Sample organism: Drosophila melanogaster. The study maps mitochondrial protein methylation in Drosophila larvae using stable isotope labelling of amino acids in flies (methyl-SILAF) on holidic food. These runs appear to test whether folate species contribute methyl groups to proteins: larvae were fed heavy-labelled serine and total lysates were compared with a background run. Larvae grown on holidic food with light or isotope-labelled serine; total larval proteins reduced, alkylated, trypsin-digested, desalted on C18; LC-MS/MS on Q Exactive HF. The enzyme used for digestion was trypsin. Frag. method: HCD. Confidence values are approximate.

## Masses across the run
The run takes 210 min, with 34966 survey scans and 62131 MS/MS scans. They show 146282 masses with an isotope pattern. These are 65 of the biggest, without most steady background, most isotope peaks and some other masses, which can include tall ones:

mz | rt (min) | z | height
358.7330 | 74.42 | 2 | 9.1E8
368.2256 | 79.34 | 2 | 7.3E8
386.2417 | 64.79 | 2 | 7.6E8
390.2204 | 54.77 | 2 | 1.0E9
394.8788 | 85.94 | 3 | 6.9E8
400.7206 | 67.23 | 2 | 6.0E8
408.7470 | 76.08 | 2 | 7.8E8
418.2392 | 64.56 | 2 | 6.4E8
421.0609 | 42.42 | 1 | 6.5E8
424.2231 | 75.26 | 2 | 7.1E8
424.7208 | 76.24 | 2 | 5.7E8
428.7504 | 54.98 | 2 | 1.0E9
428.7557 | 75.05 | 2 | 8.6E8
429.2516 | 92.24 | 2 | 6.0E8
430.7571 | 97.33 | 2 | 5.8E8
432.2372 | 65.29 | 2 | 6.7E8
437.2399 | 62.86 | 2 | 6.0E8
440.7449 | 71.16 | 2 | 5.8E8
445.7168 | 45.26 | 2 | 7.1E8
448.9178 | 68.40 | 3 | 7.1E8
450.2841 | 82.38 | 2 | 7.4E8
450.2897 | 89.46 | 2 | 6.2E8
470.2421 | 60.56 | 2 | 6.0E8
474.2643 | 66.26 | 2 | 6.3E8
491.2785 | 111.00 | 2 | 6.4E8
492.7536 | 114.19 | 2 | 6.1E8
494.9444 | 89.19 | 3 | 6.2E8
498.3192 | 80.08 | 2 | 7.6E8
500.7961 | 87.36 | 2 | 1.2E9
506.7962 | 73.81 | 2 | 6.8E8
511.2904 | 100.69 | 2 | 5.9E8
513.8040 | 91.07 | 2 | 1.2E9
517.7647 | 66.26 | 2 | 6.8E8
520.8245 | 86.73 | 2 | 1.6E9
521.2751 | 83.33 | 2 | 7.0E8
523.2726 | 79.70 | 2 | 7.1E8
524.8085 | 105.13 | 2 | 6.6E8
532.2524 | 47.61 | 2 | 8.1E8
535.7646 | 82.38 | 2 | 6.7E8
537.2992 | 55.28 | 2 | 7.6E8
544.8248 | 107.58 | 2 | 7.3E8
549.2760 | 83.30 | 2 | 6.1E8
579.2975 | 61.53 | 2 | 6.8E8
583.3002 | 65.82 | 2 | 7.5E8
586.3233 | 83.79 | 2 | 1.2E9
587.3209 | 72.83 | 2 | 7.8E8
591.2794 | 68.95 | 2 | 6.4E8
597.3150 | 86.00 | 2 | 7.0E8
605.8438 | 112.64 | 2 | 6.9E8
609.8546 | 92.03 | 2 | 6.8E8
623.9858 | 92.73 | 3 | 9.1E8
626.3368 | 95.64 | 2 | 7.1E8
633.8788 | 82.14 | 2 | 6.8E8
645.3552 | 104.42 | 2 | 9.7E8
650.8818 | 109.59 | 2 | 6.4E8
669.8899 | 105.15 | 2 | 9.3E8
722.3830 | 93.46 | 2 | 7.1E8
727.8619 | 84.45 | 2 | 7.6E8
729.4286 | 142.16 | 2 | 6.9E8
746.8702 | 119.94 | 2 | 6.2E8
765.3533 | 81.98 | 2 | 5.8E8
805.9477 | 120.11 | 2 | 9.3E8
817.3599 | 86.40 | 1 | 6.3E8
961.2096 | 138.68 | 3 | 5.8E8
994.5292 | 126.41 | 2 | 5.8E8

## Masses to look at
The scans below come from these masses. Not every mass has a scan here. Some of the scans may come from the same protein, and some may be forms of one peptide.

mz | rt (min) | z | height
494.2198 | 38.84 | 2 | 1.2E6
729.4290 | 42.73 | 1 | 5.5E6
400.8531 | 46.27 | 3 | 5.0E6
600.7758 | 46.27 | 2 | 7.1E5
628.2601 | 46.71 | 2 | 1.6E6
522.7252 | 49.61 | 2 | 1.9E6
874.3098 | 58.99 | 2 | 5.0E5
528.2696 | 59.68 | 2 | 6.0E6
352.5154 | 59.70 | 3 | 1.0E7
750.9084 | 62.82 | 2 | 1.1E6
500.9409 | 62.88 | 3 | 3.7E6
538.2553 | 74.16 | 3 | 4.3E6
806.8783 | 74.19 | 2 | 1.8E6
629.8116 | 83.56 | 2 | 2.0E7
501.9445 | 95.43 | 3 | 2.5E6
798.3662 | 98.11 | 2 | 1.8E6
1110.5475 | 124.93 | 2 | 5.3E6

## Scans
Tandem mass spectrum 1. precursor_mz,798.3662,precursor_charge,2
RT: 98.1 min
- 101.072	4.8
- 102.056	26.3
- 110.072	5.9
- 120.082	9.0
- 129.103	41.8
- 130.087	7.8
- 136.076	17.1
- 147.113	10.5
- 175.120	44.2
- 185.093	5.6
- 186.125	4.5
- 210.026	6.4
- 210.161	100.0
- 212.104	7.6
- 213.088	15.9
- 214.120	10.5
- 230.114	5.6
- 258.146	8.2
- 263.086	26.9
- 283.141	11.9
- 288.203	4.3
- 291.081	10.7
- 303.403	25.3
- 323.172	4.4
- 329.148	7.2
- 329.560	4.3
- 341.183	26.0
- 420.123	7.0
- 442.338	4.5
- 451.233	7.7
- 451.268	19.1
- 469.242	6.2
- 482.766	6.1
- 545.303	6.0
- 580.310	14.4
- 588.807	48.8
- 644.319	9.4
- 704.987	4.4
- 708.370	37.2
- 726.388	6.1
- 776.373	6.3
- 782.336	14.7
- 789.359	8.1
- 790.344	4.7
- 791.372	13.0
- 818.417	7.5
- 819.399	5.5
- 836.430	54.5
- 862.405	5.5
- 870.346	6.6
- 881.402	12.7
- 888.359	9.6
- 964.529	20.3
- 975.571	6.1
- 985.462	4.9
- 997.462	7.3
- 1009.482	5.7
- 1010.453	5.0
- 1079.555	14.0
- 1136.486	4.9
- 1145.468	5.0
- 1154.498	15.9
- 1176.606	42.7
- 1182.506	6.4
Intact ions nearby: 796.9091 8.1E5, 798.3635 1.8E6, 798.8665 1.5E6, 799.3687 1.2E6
Labelled peaks: 175.12 y1+, 288.20 y2+, 451.27 y3+, 580.31 y4+, 708.37 y5+, 836.43 y6+, 964.53 y7+, 482.77 y7++, 1079.56 y8+, 1176.61 y9+, 588.81 y9++, 291.08 b2+, 420.12 b3+, 888.36 b7+, 1145.47 b9+, 818.42 y6-H2O+, 819.40 y6-NH3+, 644.32 y10-H2O++, 870.35 b7-H2O+, 263.09 a2+, 789.36 precursor-H2O++, 185.09 int. PD-CO, 213.09 int. PD, 341.18 int. PDK, 469.24 int. PDKQ, 101.07 immonium Q, 102.06 immonium E, 120.08 immonium F, 136.08 immonium Y
Best hit: C[Pyro-carbamidomethyl]FEPDKQQEYLR (0.75)

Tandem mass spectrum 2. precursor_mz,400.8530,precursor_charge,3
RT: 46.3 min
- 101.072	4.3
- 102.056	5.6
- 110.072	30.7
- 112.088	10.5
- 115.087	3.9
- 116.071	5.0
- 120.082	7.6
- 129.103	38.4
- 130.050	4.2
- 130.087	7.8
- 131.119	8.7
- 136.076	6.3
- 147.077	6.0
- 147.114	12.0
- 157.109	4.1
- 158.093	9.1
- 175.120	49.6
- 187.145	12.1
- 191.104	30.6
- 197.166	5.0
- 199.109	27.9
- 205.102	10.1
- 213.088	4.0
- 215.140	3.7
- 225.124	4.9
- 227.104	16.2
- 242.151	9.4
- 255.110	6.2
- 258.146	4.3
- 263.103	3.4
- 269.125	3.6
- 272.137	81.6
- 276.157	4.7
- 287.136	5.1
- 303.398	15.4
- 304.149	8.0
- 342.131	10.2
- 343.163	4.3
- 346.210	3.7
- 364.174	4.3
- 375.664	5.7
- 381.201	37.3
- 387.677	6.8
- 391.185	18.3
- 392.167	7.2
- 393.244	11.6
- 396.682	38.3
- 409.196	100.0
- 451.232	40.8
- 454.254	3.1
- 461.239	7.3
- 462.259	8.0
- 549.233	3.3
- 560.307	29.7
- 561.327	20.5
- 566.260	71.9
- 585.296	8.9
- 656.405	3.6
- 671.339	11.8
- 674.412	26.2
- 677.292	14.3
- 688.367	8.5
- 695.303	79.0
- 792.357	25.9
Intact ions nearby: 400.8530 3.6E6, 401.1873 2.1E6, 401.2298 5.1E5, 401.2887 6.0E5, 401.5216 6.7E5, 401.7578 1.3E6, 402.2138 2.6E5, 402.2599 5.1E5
Labelled peaks: 175.12 y1+, 451.23 y3+, 566.26 y4+, 695.30 y5+, 792.36 y6+, 396.68 y6++, 272.14 b2+, 409.20 b3+, 205.10 b3++, 375.66 b6++, 157.11 y1-H2O+, 158.09 y1-NH3+, 287.14 y2-NH3+, 549.23 y4-NH3+, 677.29 y5-H2O+, 387.68 y6-H2O++, 255.11 b2-NH3+, 391.19 b3-H2O+, 392.17 b3-NH3+, 381.20 a3+, 199.11 int. PE-CO, 227.10 int. PE, 263.10 int. DF, 342.13 int. PED, 102.06 immonium E, 110.07 immonium H, 112.09 immonium R-NH3, 120.08 immonium F
Best hit: RDHPEDFER (0.99)
Probable second peptide in the scan: KLVSVEK [z=2] - 147.11 y1+, 276.16 y2+, 462.26 y4+, 561.33 y5+, 656.41 b6+, 674.41 y6+

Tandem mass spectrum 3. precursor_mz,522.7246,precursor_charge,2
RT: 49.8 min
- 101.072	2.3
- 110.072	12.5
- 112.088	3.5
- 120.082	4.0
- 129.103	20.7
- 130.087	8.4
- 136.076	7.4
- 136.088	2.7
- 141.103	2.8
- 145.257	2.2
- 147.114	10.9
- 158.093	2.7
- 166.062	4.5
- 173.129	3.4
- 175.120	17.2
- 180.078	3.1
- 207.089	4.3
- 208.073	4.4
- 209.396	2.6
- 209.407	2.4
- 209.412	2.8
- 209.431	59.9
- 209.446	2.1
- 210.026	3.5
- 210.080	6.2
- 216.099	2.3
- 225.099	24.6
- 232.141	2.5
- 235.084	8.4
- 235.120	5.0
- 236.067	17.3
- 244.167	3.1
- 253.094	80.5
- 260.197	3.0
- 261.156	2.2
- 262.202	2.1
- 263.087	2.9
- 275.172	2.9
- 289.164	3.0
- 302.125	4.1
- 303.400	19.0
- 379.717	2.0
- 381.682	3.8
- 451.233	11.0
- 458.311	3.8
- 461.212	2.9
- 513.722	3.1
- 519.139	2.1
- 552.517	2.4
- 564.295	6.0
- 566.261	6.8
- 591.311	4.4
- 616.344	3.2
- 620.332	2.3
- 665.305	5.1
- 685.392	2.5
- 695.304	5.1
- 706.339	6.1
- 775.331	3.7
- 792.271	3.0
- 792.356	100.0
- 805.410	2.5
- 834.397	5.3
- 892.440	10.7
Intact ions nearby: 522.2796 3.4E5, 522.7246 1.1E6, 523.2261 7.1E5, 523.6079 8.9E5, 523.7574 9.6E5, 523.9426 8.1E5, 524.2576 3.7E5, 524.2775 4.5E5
Relative to scan 2, this peptide measures about 156.10 Da lighter. The peaks in common include that scan's y1+, y3+, y4+, y5+ and y6+. Moved by the same mass: that scan's b3+ to 253.09 (b2+ here).
Labelled peaks: 175.12 y1+, 451.23 y3+, 566.26 y4+, 695.30 y5+, 792.36 y6+, 253.09 b2+, 158.09 y1-NH3+, 775.33 y6-NH3+, 235.08 b2-H2O+, 225.10 a2+, 513.72 precursor-H2O++, 235.12 int. HP, 110.07 immonium H, 112.09 immonium R-NH3, 120.08 immonium F
Best hit: DHPEDFER (0.99)

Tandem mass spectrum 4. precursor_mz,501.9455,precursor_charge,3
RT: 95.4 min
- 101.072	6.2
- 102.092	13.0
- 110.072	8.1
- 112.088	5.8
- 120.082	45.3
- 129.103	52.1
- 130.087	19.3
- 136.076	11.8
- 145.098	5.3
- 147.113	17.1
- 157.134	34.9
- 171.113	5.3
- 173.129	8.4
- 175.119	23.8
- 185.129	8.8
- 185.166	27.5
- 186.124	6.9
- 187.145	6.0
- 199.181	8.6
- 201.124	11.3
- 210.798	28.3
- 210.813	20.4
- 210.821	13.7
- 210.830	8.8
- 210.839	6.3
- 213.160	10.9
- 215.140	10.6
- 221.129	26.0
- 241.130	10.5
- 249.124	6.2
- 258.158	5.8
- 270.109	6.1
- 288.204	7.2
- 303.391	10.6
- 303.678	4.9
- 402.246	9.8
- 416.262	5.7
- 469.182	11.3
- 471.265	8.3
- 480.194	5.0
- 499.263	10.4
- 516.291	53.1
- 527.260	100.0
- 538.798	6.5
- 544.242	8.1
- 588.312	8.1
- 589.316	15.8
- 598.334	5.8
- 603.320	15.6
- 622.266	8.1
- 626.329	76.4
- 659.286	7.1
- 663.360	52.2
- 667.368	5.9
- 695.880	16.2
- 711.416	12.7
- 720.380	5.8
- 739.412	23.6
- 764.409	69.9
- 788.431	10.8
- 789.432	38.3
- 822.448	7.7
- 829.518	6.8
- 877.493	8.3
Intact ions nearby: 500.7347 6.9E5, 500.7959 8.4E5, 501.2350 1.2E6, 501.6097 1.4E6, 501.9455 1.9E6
Labelled peaks: 175.12 y1+, 288.20 y2+, 402.25 y3+, 516.29 y4+, 663.36 y5+, 764.41 y6+, 877.49 y7+, 258.16 b2+, 527.26 b5+, 626.33 b6+, 739.41 b7+, 499.26 y4-NH3+, 241.13 b2-NH3+, 822.45 b8-H2O+, 598.33 a6+, 711.42 a7+, 185.17 int. VL-CO, 187.15 int. LT-CO, 213.16 int. VL, 215.14 int. LT, 221.13 int. TF-CO, 249.12 int. TF, 270.11 int. PGD, 112.09 immonium R-NH3, 120.08 immonium F
Best hit: TRPGDVLTFNNIR isolated at M+1 (0.99)

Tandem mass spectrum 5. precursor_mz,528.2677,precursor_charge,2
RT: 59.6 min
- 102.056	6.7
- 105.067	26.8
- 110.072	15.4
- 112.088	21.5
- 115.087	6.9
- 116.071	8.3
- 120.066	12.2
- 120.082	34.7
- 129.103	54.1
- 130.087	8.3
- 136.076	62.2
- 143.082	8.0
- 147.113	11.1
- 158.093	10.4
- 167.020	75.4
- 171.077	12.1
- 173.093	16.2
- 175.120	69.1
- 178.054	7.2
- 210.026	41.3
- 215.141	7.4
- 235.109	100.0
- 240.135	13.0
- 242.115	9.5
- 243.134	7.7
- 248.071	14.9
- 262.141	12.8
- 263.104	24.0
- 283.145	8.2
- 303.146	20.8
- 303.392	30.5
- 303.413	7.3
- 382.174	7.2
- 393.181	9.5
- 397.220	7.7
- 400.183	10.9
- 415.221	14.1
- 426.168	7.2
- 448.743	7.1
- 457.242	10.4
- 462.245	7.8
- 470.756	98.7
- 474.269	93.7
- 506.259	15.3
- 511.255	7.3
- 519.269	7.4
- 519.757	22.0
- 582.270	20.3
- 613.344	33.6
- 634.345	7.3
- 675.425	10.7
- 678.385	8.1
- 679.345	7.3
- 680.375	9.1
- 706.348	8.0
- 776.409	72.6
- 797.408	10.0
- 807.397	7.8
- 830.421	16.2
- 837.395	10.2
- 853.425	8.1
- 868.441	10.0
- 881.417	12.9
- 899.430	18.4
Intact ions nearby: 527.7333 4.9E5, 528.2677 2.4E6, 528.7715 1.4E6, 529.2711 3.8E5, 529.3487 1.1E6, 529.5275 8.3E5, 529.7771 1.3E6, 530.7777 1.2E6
Labelled peaks: 175.12 y1+, 474.27 y4+, 397.22 y6++, 470.76 y7++, 263.10 b2+, 426.17 b3+, 582.27 b4+, 881.42 b7+, 158.09 y1-NH3+, 457.24 y4-NH3+, 613.34 y5-NH3+, 776.41 y6-NH3+, 462.25 y7-NH3++, 382.17 b6-NH3++, 235.11 a2+, 853.43 a7+, 519.27 precursor-H2O++, 519.76 precursor-NH3++, 112.09 immonium R-NH3, 120.08 immonium F, 136.08 immonium Y
Best hit: DFYRPTTR (0.95)

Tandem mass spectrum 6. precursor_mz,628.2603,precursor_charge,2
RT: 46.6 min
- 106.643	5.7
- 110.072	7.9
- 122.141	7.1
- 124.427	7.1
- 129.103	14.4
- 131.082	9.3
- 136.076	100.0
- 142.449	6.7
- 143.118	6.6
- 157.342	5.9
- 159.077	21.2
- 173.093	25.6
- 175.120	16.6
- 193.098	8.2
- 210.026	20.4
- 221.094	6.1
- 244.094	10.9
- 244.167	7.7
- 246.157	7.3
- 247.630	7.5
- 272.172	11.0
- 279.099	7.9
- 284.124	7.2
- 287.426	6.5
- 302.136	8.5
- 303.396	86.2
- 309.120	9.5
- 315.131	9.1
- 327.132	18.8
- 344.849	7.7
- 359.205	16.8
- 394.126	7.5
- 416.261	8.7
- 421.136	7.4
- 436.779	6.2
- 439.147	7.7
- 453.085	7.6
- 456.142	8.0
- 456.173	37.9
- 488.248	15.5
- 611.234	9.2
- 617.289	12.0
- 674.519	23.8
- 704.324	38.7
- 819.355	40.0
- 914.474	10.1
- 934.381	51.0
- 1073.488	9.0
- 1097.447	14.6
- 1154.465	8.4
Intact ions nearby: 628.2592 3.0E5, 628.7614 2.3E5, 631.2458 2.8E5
Labelled peaks: 175.12 y1+, 272.17 y2+, 359.21 y3+, 488.25 y4+, 617.29 y5+, 704.32 y6+, 819.36 y7+, 934.38 y8+, 1097.45 y9+, 1154.47 y10+, 159.08 b2+, 131.08 a2+, 193.10 int. GY-CO, 221.09 int. GY, 279.10 int. YD, 394.13 int. YDD, 136.08 immonium Y
Best hit: TGYDDSEESPR (0.99)

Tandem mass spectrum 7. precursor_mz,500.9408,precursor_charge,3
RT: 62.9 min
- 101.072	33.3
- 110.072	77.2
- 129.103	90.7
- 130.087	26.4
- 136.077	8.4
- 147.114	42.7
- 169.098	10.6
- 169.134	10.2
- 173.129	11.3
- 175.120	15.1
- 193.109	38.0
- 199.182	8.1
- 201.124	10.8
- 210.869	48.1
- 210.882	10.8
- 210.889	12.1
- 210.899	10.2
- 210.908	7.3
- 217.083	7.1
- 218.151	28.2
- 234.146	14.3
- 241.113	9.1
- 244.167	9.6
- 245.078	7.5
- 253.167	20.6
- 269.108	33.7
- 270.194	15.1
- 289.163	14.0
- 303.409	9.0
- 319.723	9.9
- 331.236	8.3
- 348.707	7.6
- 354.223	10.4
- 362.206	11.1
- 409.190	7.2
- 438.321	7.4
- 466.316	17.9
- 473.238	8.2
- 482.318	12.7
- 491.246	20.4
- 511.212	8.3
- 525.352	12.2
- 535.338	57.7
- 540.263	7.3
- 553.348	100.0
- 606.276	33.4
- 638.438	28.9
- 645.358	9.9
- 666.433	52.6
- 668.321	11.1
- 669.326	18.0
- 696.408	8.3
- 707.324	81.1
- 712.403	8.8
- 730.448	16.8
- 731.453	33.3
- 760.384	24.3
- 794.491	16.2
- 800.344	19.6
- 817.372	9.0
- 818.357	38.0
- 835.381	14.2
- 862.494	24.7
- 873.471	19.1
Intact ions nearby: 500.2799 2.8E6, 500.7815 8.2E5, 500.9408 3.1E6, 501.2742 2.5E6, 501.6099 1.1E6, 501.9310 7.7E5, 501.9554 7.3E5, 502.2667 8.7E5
Labelled peaks: 147.11 y1+, 234.15 y2+, 362.21 y3+, 491.25 y4+, 606.28 y5+, 707.32 y6+, 835.38 y7+, 270.19 b2+, 466.32 b4+, 553.35 b5+, 666.43 b6+, 794.49 b7+, 129.10 y1-H2O+, 130.09 y1-NH3+, 473.24 y4-H2O+, 817.37 y7-H2O+, 818.36 y7-NH3+, 409.19 y7-H2O++, 253.17 b2-NH3+, 175.12 b3-H2O++, 535.34 b5-H2O+, 438.32 a4+, 525.35 a5+, 638.44 a6+, 173.13 int. SL-CO, 201.12 int. SL, 217.08 int. TD, 245.08 int. DE, 101.07 immonium Q
Best hit: IRPVSLQTDEQSK (0.99)
Probable second peptide in the scan: HMTVAQLAK [z=2] - 218.15 y2+, 269.11 b2+, 331.24 y3+, 540.26 b5+, 668.32 b6+, 730.45 y7+

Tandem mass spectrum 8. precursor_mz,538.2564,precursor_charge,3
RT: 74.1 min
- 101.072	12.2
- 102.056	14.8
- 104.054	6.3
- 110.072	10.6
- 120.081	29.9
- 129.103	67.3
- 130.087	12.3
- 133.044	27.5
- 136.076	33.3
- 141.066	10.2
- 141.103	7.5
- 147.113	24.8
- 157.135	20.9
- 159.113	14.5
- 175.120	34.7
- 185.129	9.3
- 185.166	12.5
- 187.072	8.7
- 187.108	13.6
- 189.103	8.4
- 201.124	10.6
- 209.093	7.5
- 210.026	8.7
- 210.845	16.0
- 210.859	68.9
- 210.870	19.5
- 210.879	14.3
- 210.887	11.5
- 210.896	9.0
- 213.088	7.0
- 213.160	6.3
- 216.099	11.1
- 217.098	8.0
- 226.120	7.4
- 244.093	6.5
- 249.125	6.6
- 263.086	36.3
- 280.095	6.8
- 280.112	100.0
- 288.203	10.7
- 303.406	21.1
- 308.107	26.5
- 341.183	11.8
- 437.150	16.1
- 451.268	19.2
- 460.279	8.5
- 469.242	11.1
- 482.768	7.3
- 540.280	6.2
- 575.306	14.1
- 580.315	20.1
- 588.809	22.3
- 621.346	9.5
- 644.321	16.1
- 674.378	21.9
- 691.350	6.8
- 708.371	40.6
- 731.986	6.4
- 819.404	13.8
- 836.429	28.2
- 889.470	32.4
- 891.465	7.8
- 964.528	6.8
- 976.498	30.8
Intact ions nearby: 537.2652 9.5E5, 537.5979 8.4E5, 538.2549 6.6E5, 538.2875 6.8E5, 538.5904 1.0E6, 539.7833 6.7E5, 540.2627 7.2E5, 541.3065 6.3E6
Labelled peaks: 175.12 y1+, 288.20 y2+, 451.27 y3+, 580.32 y4+, 708.37 y5+, 836.43 y6+, 964.53 y7+, 482.77 y7++, 540.28 y8++, 588.81 y9++, 308.11 b2+, 437.15 b3+, 691.35 y5-NH3+, 819.40 y6-NH3+, 644.32 y10-H2O++, 133.04 a1+, 280.11 a2+, 213.09 int. PD, 341.18 int. PDK, 469.24 int. PDKQ, 101.07 immonium Q, 102.06 immonium E, 120.08 immonium F, 136.08 immonium Y
Best hit: C[Carbamidomethyl]FEPDKQQEYLR (0.99)

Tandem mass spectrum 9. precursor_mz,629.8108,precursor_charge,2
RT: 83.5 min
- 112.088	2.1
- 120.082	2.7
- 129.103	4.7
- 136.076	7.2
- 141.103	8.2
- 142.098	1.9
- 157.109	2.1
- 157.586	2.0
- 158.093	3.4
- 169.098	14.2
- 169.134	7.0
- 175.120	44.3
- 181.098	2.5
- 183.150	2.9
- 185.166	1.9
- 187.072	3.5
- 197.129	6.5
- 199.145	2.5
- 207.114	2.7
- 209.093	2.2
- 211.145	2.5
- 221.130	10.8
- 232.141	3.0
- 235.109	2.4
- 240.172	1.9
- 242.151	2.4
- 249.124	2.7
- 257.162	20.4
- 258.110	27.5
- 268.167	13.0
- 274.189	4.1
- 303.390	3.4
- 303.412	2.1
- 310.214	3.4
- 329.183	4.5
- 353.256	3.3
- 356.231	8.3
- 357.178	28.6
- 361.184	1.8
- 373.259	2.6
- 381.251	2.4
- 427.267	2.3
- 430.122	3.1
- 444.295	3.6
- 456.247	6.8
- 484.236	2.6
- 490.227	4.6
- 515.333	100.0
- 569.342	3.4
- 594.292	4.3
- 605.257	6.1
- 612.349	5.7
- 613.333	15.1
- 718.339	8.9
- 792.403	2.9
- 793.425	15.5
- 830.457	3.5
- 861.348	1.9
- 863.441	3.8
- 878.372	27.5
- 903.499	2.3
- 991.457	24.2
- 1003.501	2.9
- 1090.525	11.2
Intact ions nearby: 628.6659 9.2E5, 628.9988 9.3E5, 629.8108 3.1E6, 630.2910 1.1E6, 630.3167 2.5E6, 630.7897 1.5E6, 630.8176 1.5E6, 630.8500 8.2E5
Labelled peaks: 175.12 y1+, 232.14 y2+, 361.18 y3+, 490.23 y4+, 605.26 y5+, 718.34 y6+, 878.37 y7+, 991.46 y8+, 1090.53 y9+, 594.29 y10++, 169.10 b2+, 268.17 b3+, 381.25 b4+, 157.11 y1-H2O+, 158.09 y1-NH3+, 861.35 y7-NH3+, 141.10 a2+, 240.17 a3+, 353.26 a4+, 310.21 int. PVI, 112.09 immonium R-NH3
Best hit: APVIC[Carbamidomethyl]LDEEGR (0.99)

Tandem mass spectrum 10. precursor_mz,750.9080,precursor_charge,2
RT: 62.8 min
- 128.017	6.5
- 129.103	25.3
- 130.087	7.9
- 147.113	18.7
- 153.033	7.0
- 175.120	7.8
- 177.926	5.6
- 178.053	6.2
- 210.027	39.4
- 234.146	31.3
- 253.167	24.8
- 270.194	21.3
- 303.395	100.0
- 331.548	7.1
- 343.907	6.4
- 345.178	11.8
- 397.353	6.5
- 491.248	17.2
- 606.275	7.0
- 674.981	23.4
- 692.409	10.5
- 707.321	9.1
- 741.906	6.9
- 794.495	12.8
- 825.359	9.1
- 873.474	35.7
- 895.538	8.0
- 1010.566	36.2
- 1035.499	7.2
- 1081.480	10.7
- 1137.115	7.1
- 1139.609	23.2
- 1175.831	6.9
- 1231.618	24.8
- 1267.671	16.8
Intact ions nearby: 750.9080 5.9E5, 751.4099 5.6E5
Same neutral mass as scan 7, at another charge and at about the same time. The peaks in common include scan 7's b2+, b7+, y1+, y2+, y4+, y5+ and y6+.
Labelled peaks: 147.11 y1+, 234.15 y2+, 491.25 y4+, 606.28 y5+, 707.32 y6+, 1035.50 y9+, 1231.62 y11+, 270.19 b2+, 794.50 b7+, 895.54 b8+, 1010.57 b9+, 1139.61 b10+, 1267.67 b11+, 129.10 y1-H2O+, 130.09 y1-NH3+, 345.18 y3-NH3+, 253.17 b2-NH3+, 741.91 precursor-H2O++
Best hit: IRPVSLQTDEQSK (0.99)

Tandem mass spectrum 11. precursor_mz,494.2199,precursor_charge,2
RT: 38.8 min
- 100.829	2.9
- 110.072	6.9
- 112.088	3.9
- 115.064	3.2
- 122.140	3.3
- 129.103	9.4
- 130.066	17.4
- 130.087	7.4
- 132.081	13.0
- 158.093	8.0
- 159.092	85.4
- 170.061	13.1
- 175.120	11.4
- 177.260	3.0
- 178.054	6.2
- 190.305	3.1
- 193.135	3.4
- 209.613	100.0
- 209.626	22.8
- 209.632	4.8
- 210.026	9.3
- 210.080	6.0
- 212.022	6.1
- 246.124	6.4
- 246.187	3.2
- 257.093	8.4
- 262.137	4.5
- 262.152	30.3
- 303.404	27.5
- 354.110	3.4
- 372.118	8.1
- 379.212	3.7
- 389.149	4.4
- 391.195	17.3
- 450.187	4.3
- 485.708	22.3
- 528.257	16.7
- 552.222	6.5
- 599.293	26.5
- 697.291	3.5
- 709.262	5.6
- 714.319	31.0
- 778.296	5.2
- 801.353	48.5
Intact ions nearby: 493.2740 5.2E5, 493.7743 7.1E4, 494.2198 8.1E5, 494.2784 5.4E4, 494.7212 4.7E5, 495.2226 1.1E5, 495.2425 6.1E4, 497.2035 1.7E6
Labelled peaks: 175.12 y1+, 262.15 y2+, 391.20 y3+, 528.26 y4+, 599.29 y5+, 714.32 y6+, 801.35 y7+, 389.15 b3+, 158.09 y1-NH3+, 697.29 y6-NH3+, 246.12 a2+, 485.71 precursor-NH3++, 110.07 immonium H, 112.09 immonium R-NH3, 159.09 immonium W
Best hit: WSDAHESR (0.99)

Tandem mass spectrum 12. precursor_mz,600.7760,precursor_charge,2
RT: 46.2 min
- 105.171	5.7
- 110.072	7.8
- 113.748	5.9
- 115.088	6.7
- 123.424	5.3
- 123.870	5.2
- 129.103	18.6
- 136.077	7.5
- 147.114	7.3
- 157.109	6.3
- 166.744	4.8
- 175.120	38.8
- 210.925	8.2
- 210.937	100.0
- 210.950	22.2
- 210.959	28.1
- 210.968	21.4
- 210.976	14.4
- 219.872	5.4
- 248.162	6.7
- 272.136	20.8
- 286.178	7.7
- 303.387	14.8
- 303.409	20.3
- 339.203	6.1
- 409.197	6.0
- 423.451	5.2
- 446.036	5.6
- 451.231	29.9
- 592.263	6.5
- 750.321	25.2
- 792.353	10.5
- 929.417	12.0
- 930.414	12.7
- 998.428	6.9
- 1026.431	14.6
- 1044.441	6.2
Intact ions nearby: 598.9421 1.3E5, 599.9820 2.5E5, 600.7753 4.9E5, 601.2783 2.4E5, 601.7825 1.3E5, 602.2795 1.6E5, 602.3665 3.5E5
Same neutral mass as scan 2, in a different charge state and at about the same time. Shared peaks include scan 2's b2+, b3+, y1+, y3+ and y6+.
Labelled peaks: 175.12 y1+, 451.23 y3+, 792.35 y6+, 929.42 y7+, 1044.44 y8+, 272.14 b2+, 409.20 b3+, 750.32 b6+, 1026.43 b8+, 157.11 y1-H2O+, 592.26 precursor-NH3++, 110.07 immonium H, 930.41 y7+ isotope
Best hit: RDHPEDFER (0.99)

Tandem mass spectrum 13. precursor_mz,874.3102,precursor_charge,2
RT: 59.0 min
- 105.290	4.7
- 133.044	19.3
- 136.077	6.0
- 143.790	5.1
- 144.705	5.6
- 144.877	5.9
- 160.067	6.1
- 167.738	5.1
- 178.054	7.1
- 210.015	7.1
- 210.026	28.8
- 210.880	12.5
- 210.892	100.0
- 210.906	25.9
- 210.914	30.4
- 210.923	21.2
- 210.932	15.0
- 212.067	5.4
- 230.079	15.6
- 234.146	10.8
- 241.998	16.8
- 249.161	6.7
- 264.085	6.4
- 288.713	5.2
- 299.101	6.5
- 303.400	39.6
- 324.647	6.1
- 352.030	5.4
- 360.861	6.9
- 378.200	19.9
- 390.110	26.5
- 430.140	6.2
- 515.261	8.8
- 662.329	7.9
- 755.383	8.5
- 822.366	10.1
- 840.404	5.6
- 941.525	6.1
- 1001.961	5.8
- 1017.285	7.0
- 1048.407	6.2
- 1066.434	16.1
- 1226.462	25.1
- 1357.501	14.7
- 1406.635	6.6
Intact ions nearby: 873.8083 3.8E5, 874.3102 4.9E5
Labelled peaks: 234.15 y2+, 378.20 y4+, 515.26 y5+, 662.33 y6+, 822.37 y7+, 1066.43 y9+, 1226.46 y10+, 1357.50 y11+, 230.08 b2+, 390.11 b3+, 212.07 b2-H2O+, 133.04 immonium C(cam)
Best hit: DNC[Carbamidomethyl]MC[Carbamidomethyl]EDC[Carbamidomethyl]FHGSSK isolated at M+1 (0.99)

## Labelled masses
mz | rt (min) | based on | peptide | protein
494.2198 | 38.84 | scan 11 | WSDAHESR | IP11337p (Q4V6I6)
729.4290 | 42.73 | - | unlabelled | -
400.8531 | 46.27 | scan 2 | RDHPEDFER | IP11337p (Q4V6I6)
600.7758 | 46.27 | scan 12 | RDHPEDFER | IP11337p (Q4V6I6)
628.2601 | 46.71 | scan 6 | TGYDDSEESPR | IP11337p (Q4V6I6)
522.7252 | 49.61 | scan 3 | DHPEDFER | IP11337p (Q4V6I6)
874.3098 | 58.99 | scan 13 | DNC[Carbamidomethyl]MC[Carbamidomethyl]EDC[Carbamidomethyl]FHGSSK isolated at M+1 | IP11337p (Q4V6I6)
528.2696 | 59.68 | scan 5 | DFYRPTTR | IP11337p (Q4V6I6)
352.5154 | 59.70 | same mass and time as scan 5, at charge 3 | DFYRPTTR | IP11337p (Q4V6I6)
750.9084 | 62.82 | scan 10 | IRPVSLQTDEQSK | IP11337p (Q4V6I6)
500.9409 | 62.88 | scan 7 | IRPVSLQTDEQSK | IP11337p (Q4V6I6)
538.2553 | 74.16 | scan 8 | C[Carbamidomethyl]FEPDKQQEYLR | IP11337p (Q4V6I6)
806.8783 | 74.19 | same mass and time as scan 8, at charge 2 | C[Carbamidomethyl]FEPDKQQEYLR | IP11337p (Q4V6I6)
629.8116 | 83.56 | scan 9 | APVIC[Carbamidomethyl]LDEEGR | IP11337p (Q4V6I6)
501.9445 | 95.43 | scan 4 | TRPGDVLTFNNIR isolated at M+1 | IP11337p (Q4V6I6)
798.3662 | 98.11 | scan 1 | C[Pyro-carbamidomethyl]FEPDKQQEYLR (uncertain) | IP11337p (Q4V6I6), if the peptide is right
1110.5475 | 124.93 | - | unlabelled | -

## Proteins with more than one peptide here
- Scans 2, 3, 4, 5, 6, 7, 8, 9, 10, 11, 12 and 13: 10 peptides of IP11337p (CG5321, Q4V6I6). These scans cover residues 64-77, 90-102, 108-115, 125-144, 277-285, 310-320, 365-377 and 383-393 of its 421 residues. Scan 1 may belong here too.